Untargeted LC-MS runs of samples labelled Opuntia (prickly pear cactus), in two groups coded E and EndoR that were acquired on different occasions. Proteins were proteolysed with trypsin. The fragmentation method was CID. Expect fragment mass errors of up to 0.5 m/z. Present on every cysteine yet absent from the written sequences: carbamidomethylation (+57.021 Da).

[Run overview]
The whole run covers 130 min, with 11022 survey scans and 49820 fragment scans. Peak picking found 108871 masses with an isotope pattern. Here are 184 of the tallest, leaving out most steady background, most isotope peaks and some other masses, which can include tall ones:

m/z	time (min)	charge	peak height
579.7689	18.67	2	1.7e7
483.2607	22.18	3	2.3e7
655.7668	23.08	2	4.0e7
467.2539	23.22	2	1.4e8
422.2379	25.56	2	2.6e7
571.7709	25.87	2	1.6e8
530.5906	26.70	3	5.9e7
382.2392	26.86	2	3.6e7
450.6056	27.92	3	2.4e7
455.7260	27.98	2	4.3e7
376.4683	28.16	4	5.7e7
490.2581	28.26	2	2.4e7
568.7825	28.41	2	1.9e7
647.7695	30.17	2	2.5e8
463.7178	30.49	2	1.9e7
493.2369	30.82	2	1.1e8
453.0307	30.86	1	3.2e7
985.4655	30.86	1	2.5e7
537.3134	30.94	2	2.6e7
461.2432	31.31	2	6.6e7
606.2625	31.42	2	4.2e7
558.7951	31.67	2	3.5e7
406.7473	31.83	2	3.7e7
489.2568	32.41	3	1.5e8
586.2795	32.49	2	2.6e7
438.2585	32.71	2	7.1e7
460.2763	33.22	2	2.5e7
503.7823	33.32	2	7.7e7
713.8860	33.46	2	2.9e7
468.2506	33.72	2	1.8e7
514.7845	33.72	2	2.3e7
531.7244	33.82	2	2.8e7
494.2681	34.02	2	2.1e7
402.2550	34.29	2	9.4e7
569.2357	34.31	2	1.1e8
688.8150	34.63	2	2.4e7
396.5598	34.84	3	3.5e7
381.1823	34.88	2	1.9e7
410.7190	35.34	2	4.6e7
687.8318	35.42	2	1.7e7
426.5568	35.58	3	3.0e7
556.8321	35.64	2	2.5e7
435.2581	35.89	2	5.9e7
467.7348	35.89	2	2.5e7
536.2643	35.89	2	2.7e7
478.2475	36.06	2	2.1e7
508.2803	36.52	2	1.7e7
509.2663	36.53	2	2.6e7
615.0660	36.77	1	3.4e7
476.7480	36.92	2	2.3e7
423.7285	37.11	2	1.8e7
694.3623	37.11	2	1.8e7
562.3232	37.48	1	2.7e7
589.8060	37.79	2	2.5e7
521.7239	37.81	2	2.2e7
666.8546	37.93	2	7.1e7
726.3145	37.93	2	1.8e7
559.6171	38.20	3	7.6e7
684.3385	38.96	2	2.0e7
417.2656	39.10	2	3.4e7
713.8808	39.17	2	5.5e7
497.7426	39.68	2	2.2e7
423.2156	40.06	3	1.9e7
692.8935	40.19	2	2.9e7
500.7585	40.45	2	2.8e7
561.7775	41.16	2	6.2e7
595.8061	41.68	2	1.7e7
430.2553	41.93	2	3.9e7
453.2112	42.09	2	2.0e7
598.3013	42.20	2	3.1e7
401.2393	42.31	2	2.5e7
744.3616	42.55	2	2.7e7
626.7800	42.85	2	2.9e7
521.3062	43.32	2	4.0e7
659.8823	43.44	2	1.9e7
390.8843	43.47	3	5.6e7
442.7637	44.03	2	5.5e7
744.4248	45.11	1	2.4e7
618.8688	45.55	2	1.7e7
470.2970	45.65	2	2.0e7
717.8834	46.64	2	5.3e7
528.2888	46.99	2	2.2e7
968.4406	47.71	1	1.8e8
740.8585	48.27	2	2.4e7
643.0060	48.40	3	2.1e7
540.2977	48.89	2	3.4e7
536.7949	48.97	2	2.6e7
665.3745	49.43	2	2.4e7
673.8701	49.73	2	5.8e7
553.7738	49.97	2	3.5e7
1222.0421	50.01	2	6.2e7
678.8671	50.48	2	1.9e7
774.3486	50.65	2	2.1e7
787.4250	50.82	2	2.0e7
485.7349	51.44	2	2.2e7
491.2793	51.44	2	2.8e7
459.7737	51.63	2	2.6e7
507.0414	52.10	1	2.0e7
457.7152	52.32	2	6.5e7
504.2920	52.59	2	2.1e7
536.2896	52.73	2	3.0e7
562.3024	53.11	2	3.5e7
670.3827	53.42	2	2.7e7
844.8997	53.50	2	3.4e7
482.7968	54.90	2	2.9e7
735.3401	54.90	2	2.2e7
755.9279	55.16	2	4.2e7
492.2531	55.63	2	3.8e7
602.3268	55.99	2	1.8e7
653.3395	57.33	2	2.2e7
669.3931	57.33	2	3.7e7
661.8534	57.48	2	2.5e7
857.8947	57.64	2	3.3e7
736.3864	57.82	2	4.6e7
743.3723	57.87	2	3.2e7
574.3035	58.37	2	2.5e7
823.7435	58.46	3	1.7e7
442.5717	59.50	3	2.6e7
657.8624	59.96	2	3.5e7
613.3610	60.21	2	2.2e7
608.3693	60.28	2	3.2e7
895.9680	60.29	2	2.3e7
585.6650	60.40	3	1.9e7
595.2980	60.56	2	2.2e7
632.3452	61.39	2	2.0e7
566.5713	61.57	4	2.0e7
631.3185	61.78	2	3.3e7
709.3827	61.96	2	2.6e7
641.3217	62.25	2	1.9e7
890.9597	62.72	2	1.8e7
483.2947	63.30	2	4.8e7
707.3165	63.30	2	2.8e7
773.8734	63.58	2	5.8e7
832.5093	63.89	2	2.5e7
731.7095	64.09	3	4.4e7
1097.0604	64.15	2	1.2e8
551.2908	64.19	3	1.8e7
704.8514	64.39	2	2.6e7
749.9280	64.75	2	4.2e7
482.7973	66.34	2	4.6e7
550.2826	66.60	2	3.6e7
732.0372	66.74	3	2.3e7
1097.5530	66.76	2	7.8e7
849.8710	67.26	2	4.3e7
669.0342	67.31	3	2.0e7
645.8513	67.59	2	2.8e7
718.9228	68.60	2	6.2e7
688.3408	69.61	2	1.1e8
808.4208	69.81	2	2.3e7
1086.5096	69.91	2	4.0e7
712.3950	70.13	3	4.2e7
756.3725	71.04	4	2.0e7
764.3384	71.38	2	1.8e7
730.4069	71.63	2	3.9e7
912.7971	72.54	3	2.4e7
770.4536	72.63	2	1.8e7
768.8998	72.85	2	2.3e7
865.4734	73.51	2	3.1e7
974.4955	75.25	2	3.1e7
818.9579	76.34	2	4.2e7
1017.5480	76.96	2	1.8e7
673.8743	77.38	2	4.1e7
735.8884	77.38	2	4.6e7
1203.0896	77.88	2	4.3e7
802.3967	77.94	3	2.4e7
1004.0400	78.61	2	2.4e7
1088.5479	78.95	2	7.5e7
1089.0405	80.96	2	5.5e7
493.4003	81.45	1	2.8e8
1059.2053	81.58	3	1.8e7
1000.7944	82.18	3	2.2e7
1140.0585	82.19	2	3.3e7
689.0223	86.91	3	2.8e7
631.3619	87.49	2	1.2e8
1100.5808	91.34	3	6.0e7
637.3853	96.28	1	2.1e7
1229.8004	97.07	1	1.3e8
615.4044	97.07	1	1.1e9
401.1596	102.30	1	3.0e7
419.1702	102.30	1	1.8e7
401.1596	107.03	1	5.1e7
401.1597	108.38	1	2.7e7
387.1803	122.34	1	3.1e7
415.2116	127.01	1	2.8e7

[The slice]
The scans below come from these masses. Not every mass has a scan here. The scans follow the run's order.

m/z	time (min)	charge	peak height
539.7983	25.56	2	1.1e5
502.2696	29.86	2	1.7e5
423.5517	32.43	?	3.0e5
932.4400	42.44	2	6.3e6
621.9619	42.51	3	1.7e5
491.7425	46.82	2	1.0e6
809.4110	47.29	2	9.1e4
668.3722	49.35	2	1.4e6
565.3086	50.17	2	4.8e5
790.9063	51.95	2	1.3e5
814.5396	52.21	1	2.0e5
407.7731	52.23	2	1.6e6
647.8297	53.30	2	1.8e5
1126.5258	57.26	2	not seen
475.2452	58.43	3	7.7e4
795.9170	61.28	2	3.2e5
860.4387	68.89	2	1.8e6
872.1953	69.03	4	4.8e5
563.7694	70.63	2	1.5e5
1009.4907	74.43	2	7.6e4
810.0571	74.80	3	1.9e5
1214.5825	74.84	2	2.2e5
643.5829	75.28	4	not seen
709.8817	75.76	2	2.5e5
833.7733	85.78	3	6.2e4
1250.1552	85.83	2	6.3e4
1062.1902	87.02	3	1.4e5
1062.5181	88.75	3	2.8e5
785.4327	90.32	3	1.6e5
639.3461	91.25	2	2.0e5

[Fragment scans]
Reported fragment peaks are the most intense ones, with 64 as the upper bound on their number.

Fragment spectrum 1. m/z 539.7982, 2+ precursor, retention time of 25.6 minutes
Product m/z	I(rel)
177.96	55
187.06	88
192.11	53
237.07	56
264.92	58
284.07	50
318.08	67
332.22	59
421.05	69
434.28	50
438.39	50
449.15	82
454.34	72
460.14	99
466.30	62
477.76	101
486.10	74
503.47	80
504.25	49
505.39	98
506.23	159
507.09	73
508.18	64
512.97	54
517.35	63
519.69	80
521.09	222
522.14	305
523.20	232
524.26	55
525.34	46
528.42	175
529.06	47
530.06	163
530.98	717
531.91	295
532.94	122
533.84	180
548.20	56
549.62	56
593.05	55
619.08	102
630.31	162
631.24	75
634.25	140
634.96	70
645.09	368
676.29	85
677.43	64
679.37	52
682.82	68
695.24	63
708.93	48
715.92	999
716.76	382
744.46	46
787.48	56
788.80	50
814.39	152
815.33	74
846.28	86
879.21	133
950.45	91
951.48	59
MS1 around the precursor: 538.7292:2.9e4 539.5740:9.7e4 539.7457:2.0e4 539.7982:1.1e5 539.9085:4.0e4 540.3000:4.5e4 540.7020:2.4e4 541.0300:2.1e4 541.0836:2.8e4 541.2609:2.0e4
Annotated peaks: prec-H2O(2+) 530.98; y6 630.31; y8 814.39; y4 460.14; b4 449.15; y6 13C 631.24; y8 13C 815.33; b3-H2O 318.08; y3 332.22; b5 548.20; a2 237.07
Candidate sequences:
- YTALVAQNAK | near certain

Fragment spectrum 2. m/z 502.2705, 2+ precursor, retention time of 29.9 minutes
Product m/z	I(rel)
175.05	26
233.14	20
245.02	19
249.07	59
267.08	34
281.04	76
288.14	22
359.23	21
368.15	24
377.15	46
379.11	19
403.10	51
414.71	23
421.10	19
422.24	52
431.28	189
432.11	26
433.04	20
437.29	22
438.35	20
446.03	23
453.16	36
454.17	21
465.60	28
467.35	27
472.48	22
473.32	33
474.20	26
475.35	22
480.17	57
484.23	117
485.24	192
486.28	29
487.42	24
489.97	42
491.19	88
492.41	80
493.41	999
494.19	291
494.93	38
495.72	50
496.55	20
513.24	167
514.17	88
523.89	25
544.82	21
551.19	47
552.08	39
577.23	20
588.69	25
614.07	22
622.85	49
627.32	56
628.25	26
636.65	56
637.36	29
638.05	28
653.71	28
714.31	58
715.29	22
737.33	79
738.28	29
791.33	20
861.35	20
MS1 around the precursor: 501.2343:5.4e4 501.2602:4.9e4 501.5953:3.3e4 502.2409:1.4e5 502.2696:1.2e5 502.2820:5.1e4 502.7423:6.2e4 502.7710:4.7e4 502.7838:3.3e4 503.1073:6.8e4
Annotated peaks: prec-H2O(2+) 493.41; y7(2+) 431.28; y4 513.24; b5 491.19; y6 714.31; y5 627.32; b4 377.15; y5 13C 628.25; y1 175.05; y2 288.14; y6 13C 715.29; b4-H2O 359.23
Candidate sequences:
- AAFSNPQLR | near certain

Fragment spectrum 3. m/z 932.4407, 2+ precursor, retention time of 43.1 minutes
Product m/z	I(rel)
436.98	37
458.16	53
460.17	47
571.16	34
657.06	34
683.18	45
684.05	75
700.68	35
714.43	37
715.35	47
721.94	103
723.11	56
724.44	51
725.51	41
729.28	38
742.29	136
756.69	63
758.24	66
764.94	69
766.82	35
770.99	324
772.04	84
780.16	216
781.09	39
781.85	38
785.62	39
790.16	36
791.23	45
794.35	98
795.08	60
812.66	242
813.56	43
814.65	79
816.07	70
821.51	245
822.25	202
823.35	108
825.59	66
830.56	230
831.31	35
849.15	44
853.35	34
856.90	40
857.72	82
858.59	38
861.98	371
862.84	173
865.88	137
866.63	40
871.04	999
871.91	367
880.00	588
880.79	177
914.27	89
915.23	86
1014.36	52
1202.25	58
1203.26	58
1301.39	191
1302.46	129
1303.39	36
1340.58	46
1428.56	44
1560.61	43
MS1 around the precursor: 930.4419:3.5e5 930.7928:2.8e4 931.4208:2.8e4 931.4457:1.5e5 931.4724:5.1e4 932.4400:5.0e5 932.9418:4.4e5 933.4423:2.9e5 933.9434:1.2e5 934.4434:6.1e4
Annotated peaks: b17-H2O(2+) 871.04; b17(2+) 880.00; b15-H2O(2+) 770.99; b16-H2O(2+) 821.51; b16(2+) 830.56; b15(2+) 780.16; b12 1301.39; b12 13C 1302.46; y16(2+) 794.35; b6 758.24; b9 1014.36; y15(2+) 714.43
Candidate sequences:
- IYCSPHQGAGMVGTVTVS | near certain

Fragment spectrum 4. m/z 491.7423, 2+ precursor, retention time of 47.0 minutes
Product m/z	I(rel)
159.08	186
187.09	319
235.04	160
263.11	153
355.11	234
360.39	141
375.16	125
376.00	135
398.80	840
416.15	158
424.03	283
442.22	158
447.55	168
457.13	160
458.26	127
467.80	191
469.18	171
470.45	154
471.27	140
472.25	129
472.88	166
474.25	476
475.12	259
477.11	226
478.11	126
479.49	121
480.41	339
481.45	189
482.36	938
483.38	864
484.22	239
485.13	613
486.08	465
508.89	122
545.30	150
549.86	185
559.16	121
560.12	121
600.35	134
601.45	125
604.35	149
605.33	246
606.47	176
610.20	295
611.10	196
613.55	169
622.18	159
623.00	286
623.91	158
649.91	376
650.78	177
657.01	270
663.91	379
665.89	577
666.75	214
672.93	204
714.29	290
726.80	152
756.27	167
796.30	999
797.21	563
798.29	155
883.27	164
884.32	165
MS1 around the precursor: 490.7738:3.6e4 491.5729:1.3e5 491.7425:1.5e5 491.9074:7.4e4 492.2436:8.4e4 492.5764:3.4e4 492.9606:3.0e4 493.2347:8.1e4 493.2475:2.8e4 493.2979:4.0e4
Annotated peaks: y5 796.30; prec-H2O(2+) 482.36; y5(2+) 398.80; y5 13C 797.21; b2 187.09; y4 610.20; y3 424.03; b3-H2O 355.11; y6 883.27; y6(2+) 442.22; b4 559.16
Candidate sequences:
- VSWWYNK | toss-up

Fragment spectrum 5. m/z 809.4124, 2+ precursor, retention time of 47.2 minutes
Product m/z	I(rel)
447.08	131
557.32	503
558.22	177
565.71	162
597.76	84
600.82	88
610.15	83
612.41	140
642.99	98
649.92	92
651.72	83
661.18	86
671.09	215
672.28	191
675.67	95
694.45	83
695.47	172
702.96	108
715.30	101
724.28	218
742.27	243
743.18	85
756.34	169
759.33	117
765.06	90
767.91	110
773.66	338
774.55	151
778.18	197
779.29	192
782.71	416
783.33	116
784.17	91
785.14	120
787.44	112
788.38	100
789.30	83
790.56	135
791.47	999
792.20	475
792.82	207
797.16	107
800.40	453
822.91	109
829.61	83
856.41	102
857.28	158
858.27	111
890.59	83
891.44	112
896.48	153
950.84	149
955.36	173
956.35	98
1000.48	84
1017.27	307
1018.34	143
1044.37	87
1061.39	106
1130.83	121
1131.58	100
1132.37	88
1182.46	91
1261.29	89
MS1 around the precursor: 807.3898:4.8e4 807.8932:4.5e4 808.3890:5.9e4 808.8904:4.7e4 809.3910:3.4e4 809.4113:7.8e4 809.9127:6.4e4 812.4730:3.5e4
Annotated peaks: y5 557.32; prec-H2O(2+) 800.40; y9 1017.27; y7 742.27; y13(2+) or y7-H2O 724.28; y6 671.09; y5 13C 558.22; y10(2+) 565.71; y8 857.28; y9 13C 1018.34; b10 1061.39; b10-NH3 1044.37
Candidate sequences:
- VATTDICDANPSLLK | near certain

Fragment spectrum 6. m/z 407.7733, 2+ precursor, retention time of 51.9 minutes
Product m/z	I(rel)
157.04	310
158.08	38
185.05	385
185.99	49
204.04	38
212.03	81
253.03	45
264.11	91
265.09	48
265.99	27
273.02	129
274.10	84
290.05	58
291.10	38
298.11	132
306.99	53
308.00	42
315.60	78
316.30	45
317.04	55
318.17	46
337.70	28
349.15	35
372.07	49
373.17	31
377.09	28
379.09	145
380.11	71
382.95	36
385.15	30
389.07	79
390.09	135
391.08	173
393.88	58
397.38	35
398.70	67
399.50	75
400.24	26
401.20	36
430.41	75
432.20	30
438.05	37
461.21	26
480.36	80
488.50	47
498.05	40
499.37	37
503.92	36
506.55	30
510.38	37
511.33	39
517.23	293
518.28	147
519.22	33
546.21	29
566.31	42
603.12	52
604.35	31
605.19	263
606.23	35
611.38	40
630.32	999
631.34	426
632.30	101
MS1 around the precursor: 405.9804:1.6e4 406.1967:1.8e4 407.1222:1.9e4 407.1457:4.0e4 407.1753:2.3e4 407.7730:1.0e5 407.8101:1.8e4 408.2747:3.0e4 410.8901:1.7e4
Annotated peaks: y6 630.32; y6 13C 631.34; b2 185.05; a2 157.04; y5 517.23; b3 298.11; y3 317.04; b6 611.38; y2 204.04; b4 385.15
Candidate sequences:
- ALISILGK | near certain

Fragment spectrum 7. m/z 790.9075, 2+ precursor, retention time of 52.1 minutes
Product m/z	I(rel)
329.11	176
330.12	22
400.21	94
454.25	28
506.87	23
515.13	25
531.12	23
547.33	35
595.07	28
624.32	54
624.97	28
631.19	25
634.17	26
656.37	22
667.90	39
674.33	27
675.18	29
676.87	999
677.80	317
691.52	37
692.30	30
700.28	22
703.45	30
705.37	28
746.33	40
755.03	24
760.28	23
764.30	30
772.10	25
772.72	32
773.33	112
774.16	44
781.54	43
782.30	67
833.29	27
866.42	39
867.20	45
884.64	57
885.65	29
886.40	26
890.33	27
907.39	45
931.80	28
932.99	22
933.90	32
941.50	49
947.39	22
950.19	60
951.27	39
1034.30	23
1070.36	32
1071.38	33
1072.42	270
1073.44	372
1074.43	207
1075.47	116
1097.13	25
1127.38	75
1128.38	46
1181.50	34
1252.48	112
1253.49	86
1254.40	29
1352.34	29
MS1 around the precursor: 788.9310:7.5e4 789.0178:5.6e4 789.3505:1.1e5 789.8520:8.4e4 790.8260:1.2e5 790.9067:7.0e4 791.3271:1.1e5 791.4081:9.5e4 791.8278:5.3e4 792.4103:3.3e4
Annotated peaks: y3 329.11; b13 1252.48; y4 400.21; b13 13C 1253.49; y11 1127.38; y11 13C 1128.38; y9 907.39; y5 547.33; b12 1181.50; y10 1070.36; b5 454.25; b7 674.33; y6 634.17; b10 947.39
Candidate sequences:
- VVAALGYDTGSFAPGR | near certain

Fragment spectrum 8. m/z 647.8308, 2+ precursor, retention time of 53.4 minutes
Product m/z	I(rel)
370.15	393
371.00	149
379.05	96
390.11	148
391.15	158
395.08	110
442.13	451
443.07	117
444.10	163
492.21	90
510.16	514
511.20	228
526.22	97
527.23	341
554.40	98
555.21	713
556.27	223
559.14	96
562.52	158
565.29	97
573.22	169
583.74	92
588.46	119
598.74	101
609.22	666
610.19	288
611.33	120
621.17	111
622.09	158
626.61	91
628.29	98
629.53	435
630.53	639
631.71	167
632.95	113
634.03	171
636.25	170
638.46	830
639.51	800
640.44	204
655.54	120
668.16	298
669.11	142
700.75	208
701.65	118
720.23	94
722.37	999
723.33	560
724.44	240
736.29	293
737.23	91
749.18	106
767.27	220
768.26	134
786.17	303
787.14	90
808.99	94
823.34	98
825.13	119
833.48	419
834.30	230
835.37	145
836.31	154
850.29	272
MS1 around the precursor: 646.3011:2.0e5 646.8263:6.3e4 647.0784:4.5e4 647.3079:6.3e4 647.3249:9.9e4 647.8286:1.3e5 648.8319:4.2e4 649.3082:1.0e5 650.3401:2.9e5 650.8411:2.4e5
Annotated peaks: y6 722.37; prec-H2O(2+) 638.46; b5-H2O 555.21; y5 609.22; y6 13C 723.33; y4 510.16; b4-H2O 442.13; b6-H2O 668.16; y5 13C 610.19; y4 13C 511.20; b5-H2O 13C 556.27; b7-H2O 767.27; b5 573.22; b6-H2O 13C 669.11; b7-H2O 13C 768.26; y3 395.08
Candidate sequences:
- ENTDIIVDTFK | near certain

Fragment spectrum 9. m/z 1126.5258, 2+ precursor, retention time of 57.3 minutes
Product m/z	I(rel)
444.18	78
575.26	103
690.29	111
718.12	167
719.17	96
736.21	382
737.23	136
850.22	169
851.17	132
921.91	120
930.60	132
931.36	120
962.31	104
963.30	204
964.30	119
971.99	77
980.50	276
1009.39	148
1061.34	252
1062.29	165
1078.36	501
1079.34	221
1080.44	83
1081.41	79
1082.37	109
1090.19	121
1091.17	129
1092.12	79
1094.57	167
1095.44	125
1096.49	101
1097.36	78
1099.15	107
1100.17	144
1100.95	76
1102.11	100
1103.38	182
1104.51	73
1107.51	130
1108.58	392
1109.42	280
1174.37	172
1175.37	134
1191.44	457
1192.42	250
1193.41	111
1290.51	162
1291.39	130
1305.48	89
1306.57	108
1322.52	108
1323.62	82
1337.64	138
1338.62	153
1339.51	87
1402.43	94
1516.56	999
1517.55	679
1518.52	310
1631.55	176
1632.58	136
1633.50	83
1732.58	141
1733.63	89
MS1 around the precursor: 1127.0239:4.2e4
Annotated peaks: y14 1516.56; y14 13C 1517.55; y10 1078.36; y11 1191.44; b6 736.21; y18(2+) 980.50; b9 1061.34; y11 13C 1192.42; y10 13C 1079.34; y9 963.30; y15 1631.55; b10 or y11-NH3 1174.37; y8 850.22; b6-H2O 718.12; b9 13C 1062.29; y12 1290.51; y16 1732.58; y15 13C 1632.58; b6 13C 737.23; y12 13C 1291.39; y9 13C 964.30; y7 690.29; b8 962.31; y6 575.26; b12 or y13-NH3 1402.43; y16 13C 1733.63
Candidate sequences:
- YEVQTDPEVLDLCDTAAGQK | near certain

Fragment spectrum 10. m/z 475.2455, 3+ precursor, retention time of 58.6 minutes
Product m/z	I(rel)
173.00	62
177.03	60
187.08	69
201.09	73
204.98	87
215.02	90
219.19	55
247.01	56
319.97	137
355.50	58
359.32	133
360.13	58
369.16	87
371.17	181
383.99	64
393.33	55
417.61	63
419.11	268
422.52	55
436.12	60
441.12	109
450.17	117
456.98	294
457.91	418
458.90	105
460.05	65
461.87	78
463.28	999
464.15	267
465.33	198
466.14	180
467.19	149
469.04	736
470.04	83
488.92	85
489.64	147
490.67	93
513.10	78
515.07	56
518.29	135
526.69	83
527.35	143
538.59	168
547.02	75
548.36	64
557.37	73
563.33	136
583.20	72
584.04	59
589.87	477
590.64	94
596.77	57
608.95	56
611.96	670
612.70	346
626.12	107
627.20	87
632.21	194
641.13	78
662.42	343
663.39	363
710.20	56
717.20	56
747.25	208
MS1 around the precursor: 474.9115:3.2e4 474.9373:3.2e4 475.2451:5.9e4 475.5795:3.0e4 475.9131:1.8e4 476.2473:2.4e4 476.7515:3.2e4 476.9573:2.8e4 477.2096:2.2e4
Annotated peaks: -
Candidate sequences: not identified

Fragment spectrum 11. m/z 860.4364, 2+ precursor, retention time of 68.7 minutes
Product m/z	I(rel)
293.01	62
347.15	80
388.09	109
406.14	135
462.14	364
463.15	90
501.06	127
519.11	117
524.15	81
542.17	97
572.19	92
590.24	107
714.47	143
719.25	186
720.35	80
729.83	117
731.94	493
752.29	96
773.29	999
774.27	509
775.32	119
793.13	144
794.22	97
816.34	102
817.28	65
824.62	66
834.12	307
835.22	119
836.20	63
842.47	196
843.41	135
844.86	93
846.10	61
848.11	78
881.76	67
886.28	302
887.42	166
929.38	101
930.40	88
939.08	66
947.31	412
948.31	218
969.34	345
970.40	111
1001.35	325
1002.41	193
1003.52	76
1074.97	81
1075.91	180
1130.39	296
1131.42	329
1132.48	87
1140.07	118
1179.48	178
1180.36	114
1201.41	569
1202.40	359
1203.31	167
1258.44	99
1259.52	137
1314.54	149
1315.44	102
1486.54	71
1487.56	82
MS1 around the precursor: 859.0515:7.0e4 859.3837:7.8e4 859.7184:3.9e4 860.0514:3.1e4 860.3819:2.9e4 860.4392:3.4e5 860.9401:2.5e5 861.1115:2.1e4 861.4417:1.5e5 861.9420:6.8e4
Annotated peaks: y7 773.29; y11 1201.41; y7 13C 774.27; b8 947.31; y4 462.14; y11 13C 1202.40; y9 1001.35; b7 834.12; y8 886.28; y10 1130.39; b8 13C 948.31; y9 13C 1002.41; b6 719.25; y8 13C 887.42; y12 1314.54; y13(2+) 714.47; b3 406.14; b4-H2O or y9(2+) 501.06; b7 13C 835.22; b4 519.11; b3-H2O 388.09; b5 590.24; y12 13C 1315.44; b8-H2O 929.38; b11 1258.44; b5-H2O 572.19; y4 13C 463.15; y3 347.15; b6 13C 720.35; b13 1486.54; b2 293.01
Candidate sequences:
- EYLIAEDLPDVDISK | near certain

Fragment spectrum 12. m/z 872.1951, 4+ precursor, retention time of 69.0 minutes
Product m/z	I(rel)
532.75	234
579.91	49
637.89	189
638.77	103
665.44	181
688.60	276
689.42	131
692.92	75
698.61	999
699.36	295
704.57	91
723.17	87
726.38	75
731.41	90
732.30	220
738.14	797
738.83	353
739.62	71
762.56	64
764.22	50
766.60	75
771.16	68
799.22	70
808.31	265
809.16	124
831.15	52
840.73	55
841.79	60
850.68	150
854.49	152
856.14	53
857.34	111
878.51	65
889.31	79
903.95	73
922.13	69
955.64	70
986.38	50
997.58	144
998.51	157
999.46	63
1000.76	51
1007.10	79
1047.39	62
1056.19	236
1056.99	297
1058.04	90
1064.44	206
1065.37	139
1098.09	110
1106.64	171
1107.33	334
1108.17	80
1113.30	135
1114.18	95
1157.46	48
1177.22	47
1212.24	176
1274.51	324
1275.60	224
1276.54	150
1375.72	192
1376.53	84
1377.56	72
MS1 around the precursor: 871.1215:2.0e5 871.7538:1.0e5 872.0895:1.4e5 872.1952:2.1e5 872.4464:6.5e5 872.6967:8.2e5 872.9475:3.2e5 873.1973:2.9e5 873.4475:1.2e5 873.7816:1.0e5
Annotated peaks: b21(3+) or y13(2+) 738.14; y11 1274.51; y12(2+) 688.60; b23(3+) 808.31; b20(2+) 1056.19; y9(2+) 532.75; y11 13C 1275.60; y9 1064.44; y12 1375.72; y11(2+) or b18(3+) 637.89; b6 665.44; b21(2+) 1106.64; b19-H2O(2+) 997.58; y9 13C 1065.37; b20(3+) 704.57; y12 13C 1376.53
Candidate sequences:
- RQPEGPKPGFMVDGATIETVTPIPYDVTNDLK | very likely

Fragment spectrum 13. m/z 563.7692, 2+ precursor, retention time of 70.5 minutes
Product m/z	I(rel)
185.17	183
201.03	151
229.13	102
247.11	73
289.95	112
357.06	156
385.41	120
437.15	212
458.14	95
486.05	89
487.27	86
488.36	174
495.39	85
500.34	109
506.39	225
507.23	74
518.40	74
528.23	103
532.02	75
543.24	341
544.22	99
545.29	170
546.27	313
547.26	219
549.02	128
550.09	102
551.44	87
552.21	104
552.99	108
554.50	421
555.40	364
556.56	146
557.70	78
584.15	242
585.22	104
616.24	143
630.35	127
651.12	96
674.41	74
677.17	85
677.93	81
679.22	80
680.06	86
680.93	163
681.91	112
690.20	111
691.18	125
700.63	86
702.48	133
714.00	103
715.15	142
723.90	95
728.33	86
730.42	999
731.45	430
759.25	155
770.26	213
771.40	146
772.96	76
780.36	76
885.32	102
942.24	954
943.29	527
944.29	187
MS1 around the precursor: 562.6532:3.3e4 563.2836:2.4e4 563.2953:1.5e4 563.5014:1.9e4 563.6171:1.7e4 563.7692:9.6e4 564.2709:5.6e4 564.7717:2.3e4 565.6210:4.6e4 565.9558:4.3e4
Annotated peaks: y7 942.24; y7 13C 943.29; prec-H2O(2+) 554.50; b5 543.24; y4 584.15; y5 770.26; y3 437.15; b2 185.17; b4 357.06; y2 289.95; b6 690.20; y4 13C 585.22; y8(2+) 528.23; y6 885.32; b5 13C 544.22
Candidate sequences:
- AIGDWFFDR | near certain

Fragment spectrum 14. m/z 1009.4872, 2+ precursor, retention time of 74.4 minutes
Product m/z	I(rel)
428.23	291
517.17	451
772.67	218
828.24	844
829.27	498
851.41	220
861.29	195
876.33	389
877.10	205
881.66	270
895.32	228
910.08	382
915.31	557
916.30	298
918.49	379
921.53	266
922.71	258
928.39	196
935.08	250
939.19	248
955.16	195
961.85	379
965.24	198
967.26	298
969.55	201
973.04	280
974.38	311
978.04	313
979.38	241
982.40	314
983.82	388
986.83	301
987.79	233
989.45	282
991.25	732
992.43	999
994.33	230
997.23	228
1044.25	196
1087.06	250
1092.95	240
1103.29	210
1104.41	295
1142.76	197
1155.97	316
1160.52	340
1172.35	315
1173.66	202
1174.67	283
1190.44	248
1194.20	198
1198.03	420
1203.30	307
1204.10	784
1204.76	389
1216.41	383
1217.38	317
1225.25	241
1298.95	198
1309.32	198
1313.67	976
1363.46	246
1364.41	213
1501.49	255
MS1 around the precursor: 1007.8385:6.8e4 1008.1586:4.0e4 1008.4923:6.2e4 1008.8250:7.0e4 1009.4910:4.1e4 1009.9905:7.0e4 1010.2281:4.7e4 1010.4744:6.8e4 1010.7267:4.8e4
Annotated peaks: y8 828.24; y9 915.31; y8 13C 829.27; y5 517.17; y12 1216.41; y12 13C 1217.38; b9 974.38; y9 13C 916.30; b14 1501.49; b11 1190.44; y13 1363.46; y13 13C 1364.41; b10 1103.29; y10 1044.25; y16(2+) 861.29
Candidate sequences:
- LALLDEFGDESPDVGLGDR | very likely

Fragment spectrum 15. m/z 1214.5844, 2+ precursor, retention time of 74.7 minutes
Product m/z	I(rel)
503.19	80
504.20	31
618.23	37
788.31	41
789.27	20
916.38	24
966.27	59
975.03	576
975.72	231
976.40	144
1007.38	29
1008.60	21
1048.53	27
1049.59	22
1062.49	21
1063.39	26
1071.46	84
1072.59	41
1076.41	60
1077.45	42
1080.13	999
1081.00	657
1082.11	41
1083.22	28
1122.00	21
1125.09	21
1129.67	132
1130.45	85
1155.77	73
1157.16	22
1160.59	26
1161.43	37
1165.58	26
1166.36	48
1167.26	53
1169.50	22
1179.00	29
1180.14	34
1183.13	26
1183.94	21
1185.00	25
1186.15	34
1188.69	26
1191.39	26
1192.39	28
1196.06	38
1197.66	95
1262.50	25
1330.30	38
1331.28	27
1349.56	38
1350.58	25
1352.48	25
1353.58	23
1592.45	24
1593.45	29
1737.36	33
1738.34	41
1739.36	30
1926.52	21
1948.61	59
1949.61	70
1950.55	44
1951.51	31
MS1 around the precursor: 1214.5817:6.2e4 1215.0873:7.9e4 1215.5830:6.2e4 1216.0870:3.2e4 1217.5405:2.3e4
Annotated peaks: y20(2+) 1080.13; y18(2+) 975.03; y21(2+) 1129.67; y20-H2O(2+) or y20-NH3(2+) 1071.46; y5 503.19; y10 1076.41; b12 1166.36; y10 13C 1077.45; y8 788.31; y12 1349.56; y6 618.23; y22(2+) 1186.15; y5 13C 504.20; y12 13C 1350.58; b13 1352.48; y11 1262.50; y9 916.38; b13 13C 1353.58; b11-NH3 1062.49; y8 13C 789.27
Candidate sequences:
- GLVPLPGSNDESWCQGLDGLASR | near certain

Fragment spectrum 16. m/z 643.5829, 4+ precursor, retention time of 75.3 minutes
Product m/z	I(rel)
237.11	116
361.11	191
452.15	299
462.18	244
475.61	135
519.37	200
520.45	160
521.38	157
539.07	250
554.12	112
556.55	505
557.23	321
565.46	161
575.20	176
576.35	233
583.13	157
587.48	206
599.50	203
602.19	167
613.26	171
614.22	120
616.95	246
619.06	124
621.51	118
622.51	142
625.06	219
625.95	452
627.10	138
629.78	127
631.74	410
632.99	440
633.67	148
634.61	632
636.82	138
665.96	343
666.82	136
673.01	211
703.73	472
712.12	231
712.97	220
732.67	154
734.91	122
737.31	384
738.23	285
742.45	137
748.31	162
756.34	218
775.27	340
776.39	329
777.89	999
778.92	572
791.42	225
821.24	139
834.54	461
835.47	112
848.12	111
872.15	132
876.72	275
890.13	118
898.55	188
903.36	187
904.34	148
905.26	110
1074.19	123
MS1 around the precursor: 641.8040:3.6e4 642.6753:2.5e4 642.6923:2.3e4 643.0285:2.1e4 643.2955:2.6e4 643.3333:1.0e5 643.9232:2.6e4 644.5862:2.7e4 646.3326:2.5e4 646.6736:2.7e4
Annotated peaks: b13(2+) 777.89; b14(2+) 834.54; b17(3+) 665.96; y7 775.27; y4 462.18; y3 361.11; b15(2+) 898.55; y8 903.36; y5 575.20
Candidate sequences:
- SRNPPTHPPYFEMIQEAITTLK as its M+1 isotope | likely

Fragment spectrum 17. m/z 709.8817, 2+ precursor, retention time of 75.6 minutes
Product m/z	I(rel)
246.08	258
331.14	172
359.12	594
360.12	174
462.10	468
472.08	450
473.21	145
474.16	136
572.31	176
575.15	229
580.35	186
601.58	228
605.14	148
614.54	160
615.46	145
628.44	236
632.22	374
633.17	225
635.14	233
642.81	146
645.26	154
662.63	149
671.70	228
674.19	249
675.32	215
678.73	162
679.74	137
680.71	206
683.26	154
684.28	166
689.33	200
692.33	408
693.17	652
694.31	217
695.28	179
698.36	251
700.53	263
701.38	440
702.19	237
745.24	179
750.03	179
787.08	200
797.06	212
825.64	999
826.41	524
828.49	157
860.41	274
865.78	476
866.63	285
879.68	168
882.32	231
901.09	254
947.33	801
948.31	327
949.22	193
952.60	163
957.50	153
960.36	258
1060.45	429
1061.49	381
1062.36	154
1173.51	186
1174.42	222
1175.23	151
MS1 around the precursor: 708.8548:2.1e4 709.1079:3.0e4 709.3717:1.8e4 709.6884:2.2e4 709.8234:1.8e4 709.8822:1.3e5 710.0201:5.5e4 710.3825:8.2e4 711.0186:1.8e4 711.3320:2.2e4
Annotated peaks: y9 947.33; b3 359.12; y4 462.10; b4 472.08; y10 1060.45; y6 632.22; y9 13C 948.31; y8 860.41; b2 246.08; b6 674.19; y5 575.15; b7 787.08; y11 1173.51; y7 745.24; b3 13C 360.12; a3 331.14; b9 957.50; b4 13C 473.21
Candidate sequences:
- NMLLSDLGIDLSK | near certain

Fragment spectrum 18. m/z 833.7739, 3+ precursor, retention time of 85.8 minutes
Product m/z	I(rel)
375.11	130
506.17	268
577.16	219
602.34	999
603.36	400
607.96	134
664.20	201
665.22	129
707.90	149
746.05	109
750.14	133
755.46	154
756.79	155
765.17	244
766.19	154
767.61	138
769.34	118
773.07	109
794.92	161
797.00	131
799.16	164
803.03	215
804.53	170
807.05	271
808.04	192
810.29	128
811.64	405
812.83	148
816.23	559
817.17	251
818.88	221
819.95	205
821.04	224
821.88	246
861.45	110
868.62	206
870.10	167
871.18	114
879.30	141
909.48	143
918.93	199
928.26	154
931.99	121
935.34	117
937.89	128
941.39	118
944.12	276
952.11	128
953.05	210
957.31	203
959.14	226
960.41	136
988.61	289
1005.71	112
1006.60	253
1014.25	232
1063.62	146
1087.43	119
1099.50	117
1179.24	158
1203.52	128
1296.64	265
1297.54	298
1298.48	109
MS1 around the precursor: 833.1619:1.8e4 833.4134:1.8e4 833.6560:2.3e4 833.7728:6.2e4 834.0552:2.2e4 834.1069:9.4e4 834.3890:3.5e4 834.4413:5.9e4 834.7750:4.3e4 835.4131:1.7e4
Annotated peaks: y11(2+) 602.34; b16(2+) 811.64; b20-H2O(2+) 988.61; y4 506.17; b13 1296.64; y7 765.17; y18(2+) 959.14; y5 577.16; b19-H2O(2+) 953.05; y6 664.20; b18(2+) 918.93; y7 13C 766.19; y9-NH3 960.41; y3 375.11; y11 1203.52
Candidate sequences:
- VISLGIGDTTEPIPEVITSAMAER | very likely

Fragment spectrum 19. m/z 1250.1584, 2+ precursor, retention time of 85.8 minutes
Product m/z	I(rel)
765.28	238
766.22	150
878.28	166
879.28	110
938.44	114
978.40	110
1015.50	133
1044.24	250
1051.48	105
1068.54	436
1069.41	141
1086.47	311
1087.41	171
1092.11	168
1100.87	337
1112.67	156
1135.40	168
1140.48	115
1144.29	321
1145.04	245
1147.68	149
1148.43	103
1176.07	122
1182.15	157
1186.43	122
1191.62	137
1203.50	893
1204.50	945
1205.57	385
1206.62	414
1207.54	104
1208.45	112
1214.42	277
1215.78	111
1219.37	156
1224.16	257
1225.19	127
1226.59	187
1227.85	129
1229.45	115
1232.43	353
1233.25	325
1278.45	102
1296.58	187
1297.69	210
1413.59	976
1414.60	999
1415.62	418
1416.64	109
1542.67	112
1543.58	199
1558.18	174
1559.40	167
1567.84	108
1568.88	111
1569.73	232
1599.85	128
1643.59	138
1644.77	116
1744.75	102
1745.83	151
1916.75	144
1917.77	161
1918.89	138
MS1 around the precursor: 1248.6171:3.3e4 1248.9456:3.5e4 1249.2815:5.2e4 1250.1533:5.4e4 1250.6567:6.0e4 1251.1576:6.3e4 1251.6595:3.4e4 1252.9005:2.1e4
The same neutral mass as scan 18, in a different charge state and at about the same time. Shared peaks include that scan's b13, y7 and y11.
Annotated peaks: y13 13C 1414.60; y13 1413.59; y11 1203.50; b11-H2O 1068.54; y21(2+) 1100.87; y22(2+) 1144.29; b11 1086.47; y7 765.28; b13 1296.58; b11 13C 1087.41; y8 878.28; y18 13C 1917.77; y7 13C 766.22; y18 1916.75; b11-H2O 13C 1069.41; y19(2+) 1015.50; y14 1542.67; y8 13C 879.28; y16 1744.75
Candidate sequences:
- VISLGIGDTTEPIPEVITSAMAER | near certain

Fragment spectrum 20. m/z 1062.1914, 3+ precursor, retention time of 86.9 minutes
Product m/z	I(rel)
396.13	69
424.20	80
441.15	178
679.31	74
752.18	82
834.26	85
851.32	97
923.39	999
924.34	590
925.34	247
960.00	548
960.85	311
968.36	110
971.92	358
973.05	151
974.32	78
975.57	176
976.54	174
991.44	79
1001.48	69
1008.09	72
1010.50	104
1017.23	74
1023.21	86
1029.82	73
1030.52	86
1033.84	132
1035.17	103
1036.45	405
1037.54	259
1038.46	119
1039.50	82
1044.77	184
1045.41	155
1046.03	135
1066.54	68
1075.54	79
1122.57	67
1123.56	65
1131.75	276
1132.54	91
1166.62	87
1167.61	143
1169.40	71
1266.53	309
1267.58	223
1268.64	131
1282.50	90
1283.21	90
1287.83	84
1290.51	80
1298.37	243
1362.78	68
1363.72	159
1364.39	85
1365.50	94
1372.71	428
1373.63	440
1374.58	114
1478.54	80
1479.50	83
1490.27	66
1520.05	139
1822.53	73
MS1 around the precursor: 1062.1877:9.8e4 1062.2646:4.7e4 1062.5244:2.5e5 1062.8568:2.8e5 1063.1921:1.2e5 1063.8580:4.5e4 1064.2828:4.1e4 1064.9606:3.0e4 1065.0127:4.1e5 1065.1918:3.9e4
Annotated peaks: y8 923.39; y8 13C 924.34; b18(2+) 960.00; b13-NH3 1373.63; y24(2+) 1372.71; y9 1036.45; y11 1266.53; b21(2+) 1131.75; y9 13C 1037.54; y11 13C 1267.58; b5 441.15; y24-H2O(2+) 1363.72; y20(2+) 1167.61; b28(2+) 1520.05; b13-NH3 13C 1374.58; b19(2+) 1010.50; b9 851.32; y12 1365.50; y18(2+) 1023.21; b9-NH3 834.26; y13 1479.50; b8 752.18; b5-NH3 424.20; y6 679.31; b19-H2O(2+) 1001.48; b25(2+) 1362.78
Candidate sequences:
- GLNGVPDVVECSYVESNVTELPFFASQVK | very likely

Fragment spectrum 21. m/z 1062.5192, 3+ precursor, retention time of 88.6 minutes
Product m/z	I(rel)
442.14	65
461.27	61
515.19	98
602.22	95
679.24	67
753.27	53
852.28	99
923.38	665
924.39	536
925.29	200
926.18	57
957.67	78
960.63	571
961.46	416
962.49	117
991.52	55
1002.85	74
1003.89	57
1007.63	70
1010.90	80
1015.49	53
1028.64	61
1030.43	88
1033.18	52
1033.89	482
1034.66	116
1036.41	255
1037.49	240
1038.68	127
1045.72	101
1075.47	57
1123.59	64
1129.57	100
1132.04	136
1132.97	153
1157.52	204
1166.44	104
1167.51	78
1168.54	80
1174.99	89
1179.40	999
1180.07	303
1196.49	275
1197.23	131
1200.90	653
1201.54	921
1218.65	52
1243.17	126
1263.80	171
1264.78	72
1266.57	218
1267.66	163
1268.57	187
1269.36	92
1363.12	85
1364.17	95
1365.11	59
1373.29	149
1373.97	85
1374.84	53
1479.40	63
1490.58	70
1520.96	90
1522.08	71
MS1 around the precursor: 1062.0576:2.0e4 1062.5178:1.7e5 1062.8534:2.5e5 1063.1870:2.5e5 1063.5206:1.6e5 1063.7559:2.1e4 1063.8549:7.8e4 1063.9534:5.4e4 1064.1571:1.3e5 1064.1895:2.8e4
Relative to scan 20, this peptide measures about 0.98 Da heavier. The peaks in common include scan 20's b19(2+), b21(2+), b25(2+), y6, y8 and y9.
Annotated peaks: y8 923.38; b18(2+) 960.63; y9 1036.41; y11 or y22(2+) 1266.57; b21(2+) 1132.04; b9 852.28; y5-NH3 515.19; b25(2+) 1363.12; b19(2+) 1010.90; b14 1490.58; y6 679.24; b5 442.14; y4 461.27; b20(2+) 1075.47; b8 753.27
Candidate sequences:
- GLN(+0.98)GVPDVVECSYVESNVTELPFFASQVK | likely

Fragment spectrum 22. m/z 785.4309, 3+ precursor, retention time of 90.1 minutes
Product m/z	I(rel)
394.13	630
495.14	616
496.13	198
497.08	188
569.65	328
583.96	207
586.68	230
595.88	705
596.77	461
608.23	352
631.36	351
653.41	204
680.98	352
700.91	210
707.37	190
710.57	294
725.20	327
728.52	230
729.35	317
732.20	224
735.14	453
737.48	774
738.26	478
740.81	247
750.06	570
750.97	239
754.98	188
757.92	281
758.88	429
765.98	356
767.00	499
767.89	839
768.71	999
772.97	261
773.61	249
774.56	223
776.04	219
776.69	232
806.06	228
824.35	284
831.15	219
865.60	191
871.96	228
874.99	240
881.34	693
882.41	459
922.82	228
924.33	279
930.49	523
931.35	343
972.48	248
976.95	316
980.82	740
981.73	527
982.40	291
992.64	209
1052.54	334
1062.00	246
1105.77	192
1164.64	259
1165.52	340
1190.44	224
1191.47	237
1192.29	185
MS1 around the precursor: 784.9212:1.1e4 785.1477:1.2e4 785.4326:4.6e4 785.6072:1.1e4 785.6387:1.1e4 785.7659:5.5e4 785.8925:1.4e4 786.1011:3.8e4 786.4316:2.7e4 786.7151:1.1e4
Annotated peaks: b14(2+) or y6 737.48; y11(2+) 595.88; y8 881.34; y3 394.13; y4 495.14; b18(2+) 930.49; y8 13C 882.41; b15(2+) 765.98; y5 608.23; b13(2+) 680.98; y12(2+) or b12(2+) 631.36; y7 824.35; b11 1164.64; y20(2+) 1062.00; b14-H2O(2+) 728.52; y11 1190.44; y4 13C 496.13
Candidate sequences:
- MTILHAISLLAPVLGSEITCSK | near certain

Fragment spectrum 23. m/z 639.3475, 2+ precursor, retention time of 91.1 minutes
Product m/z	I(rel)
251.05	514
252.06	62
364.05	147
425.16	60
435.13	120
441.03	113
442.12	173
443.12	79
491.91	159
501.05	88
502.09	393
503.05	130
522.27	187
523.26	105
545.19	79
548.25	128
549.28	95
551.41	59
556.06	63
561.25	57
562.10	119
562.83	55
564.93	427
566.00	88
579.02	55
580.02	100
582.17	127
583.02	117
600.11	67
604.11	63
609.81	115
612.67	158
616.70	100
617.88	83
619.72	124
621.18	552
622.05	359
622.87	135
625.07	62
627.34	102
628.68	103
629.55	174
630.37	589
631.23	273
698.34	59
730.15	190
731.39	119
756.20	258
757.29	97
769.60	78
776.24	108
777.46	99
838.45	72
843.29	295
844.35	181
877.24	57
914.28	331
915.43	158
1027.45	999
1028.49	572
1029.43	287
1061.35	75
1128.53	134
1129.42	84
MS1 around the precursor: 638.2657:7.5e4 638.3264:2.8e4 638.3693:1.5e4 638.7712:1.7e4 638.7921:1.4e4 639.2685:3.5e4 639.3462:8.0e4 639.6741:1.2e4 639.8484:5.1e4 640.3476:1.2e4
Annotated peaks: b10 1027.45; prec-H2O(2+) 630.37; b10 13C 1028.49; y2 251.05; b5 502.09; b9 914.28; b8 843.29; b7 730.15; b8 13C 844.35; b9 13C 915.43; y3 364.05; b11 1128.53; b5 13C 503.05; y5 548.25; y4 435.13; y7 776.24; b11 13C 1129.42; y10-H2O 1061.35; b6-NH3 600.11; y8 877.24
Candidate sequences:
- VVMATDLLALTM | near certain

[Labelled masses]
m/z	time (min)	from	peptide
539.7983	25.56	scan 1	YTALVAQNAK
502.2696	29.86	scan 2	AAFSNPQLR
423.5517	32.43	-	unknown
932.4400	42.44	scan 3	IYCSPHQGAGMVGTVTVS
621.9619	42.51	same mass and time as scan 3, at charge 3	IYCSPHQGAGMVGTVTVS
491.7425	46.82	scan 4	VSWWYNK (only a guess)
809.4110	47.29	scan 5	VATTDICDANPSLLK
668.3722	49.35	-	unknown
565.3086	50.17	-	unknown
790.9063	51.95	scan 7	VVAALGYDTGSFAPGR
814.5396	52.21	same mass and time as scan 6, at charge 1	ALISILGK
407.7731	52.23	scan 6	ALISILGK
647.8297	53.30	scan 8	ENTDIIVDTFK
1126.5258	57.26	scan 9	YEVQTDPEVLDLCDTAAGQK
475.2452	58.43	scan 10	unknown
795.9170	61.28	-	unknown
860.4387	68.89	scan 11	EYLIAEDLPDVDISK
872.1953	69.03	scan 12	RQPEGPKPGFMVDGATIETVTPIPYDVTNDLK
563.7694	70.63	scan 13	AIGDWFFDR
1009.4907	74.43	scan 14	LALLDEFGDESPDVGLGDR
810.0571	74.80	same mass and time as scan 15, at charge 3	GLVPLPGSNDESWCQGLDGLASR
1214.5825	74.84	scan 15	GLVPLPGSNDESWCQGLDGLASR
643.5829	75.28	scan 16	SRNPPTHPPYFEMIQEAITTLK as its M+1 isotope (uncertain)
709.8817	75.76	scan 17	NMLLSDLGIDLSK
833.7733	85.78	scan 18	VISLGIGDTTEPIPEVITSAMAER
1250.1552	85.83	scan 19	VISLGIGDTTEPIPEVITSAMAER
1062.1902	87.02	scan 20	GLNGVPDVVECSYVESNVTELPFFASQVK
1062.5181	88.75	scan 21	GLN(+0.98)GVPDVVECSYVESNVTELPFFASQVK (uncertain)
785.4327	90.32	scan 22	MTILHAISLLAPVLGSEITCSK
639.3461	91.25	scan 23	VVMATDLLALTM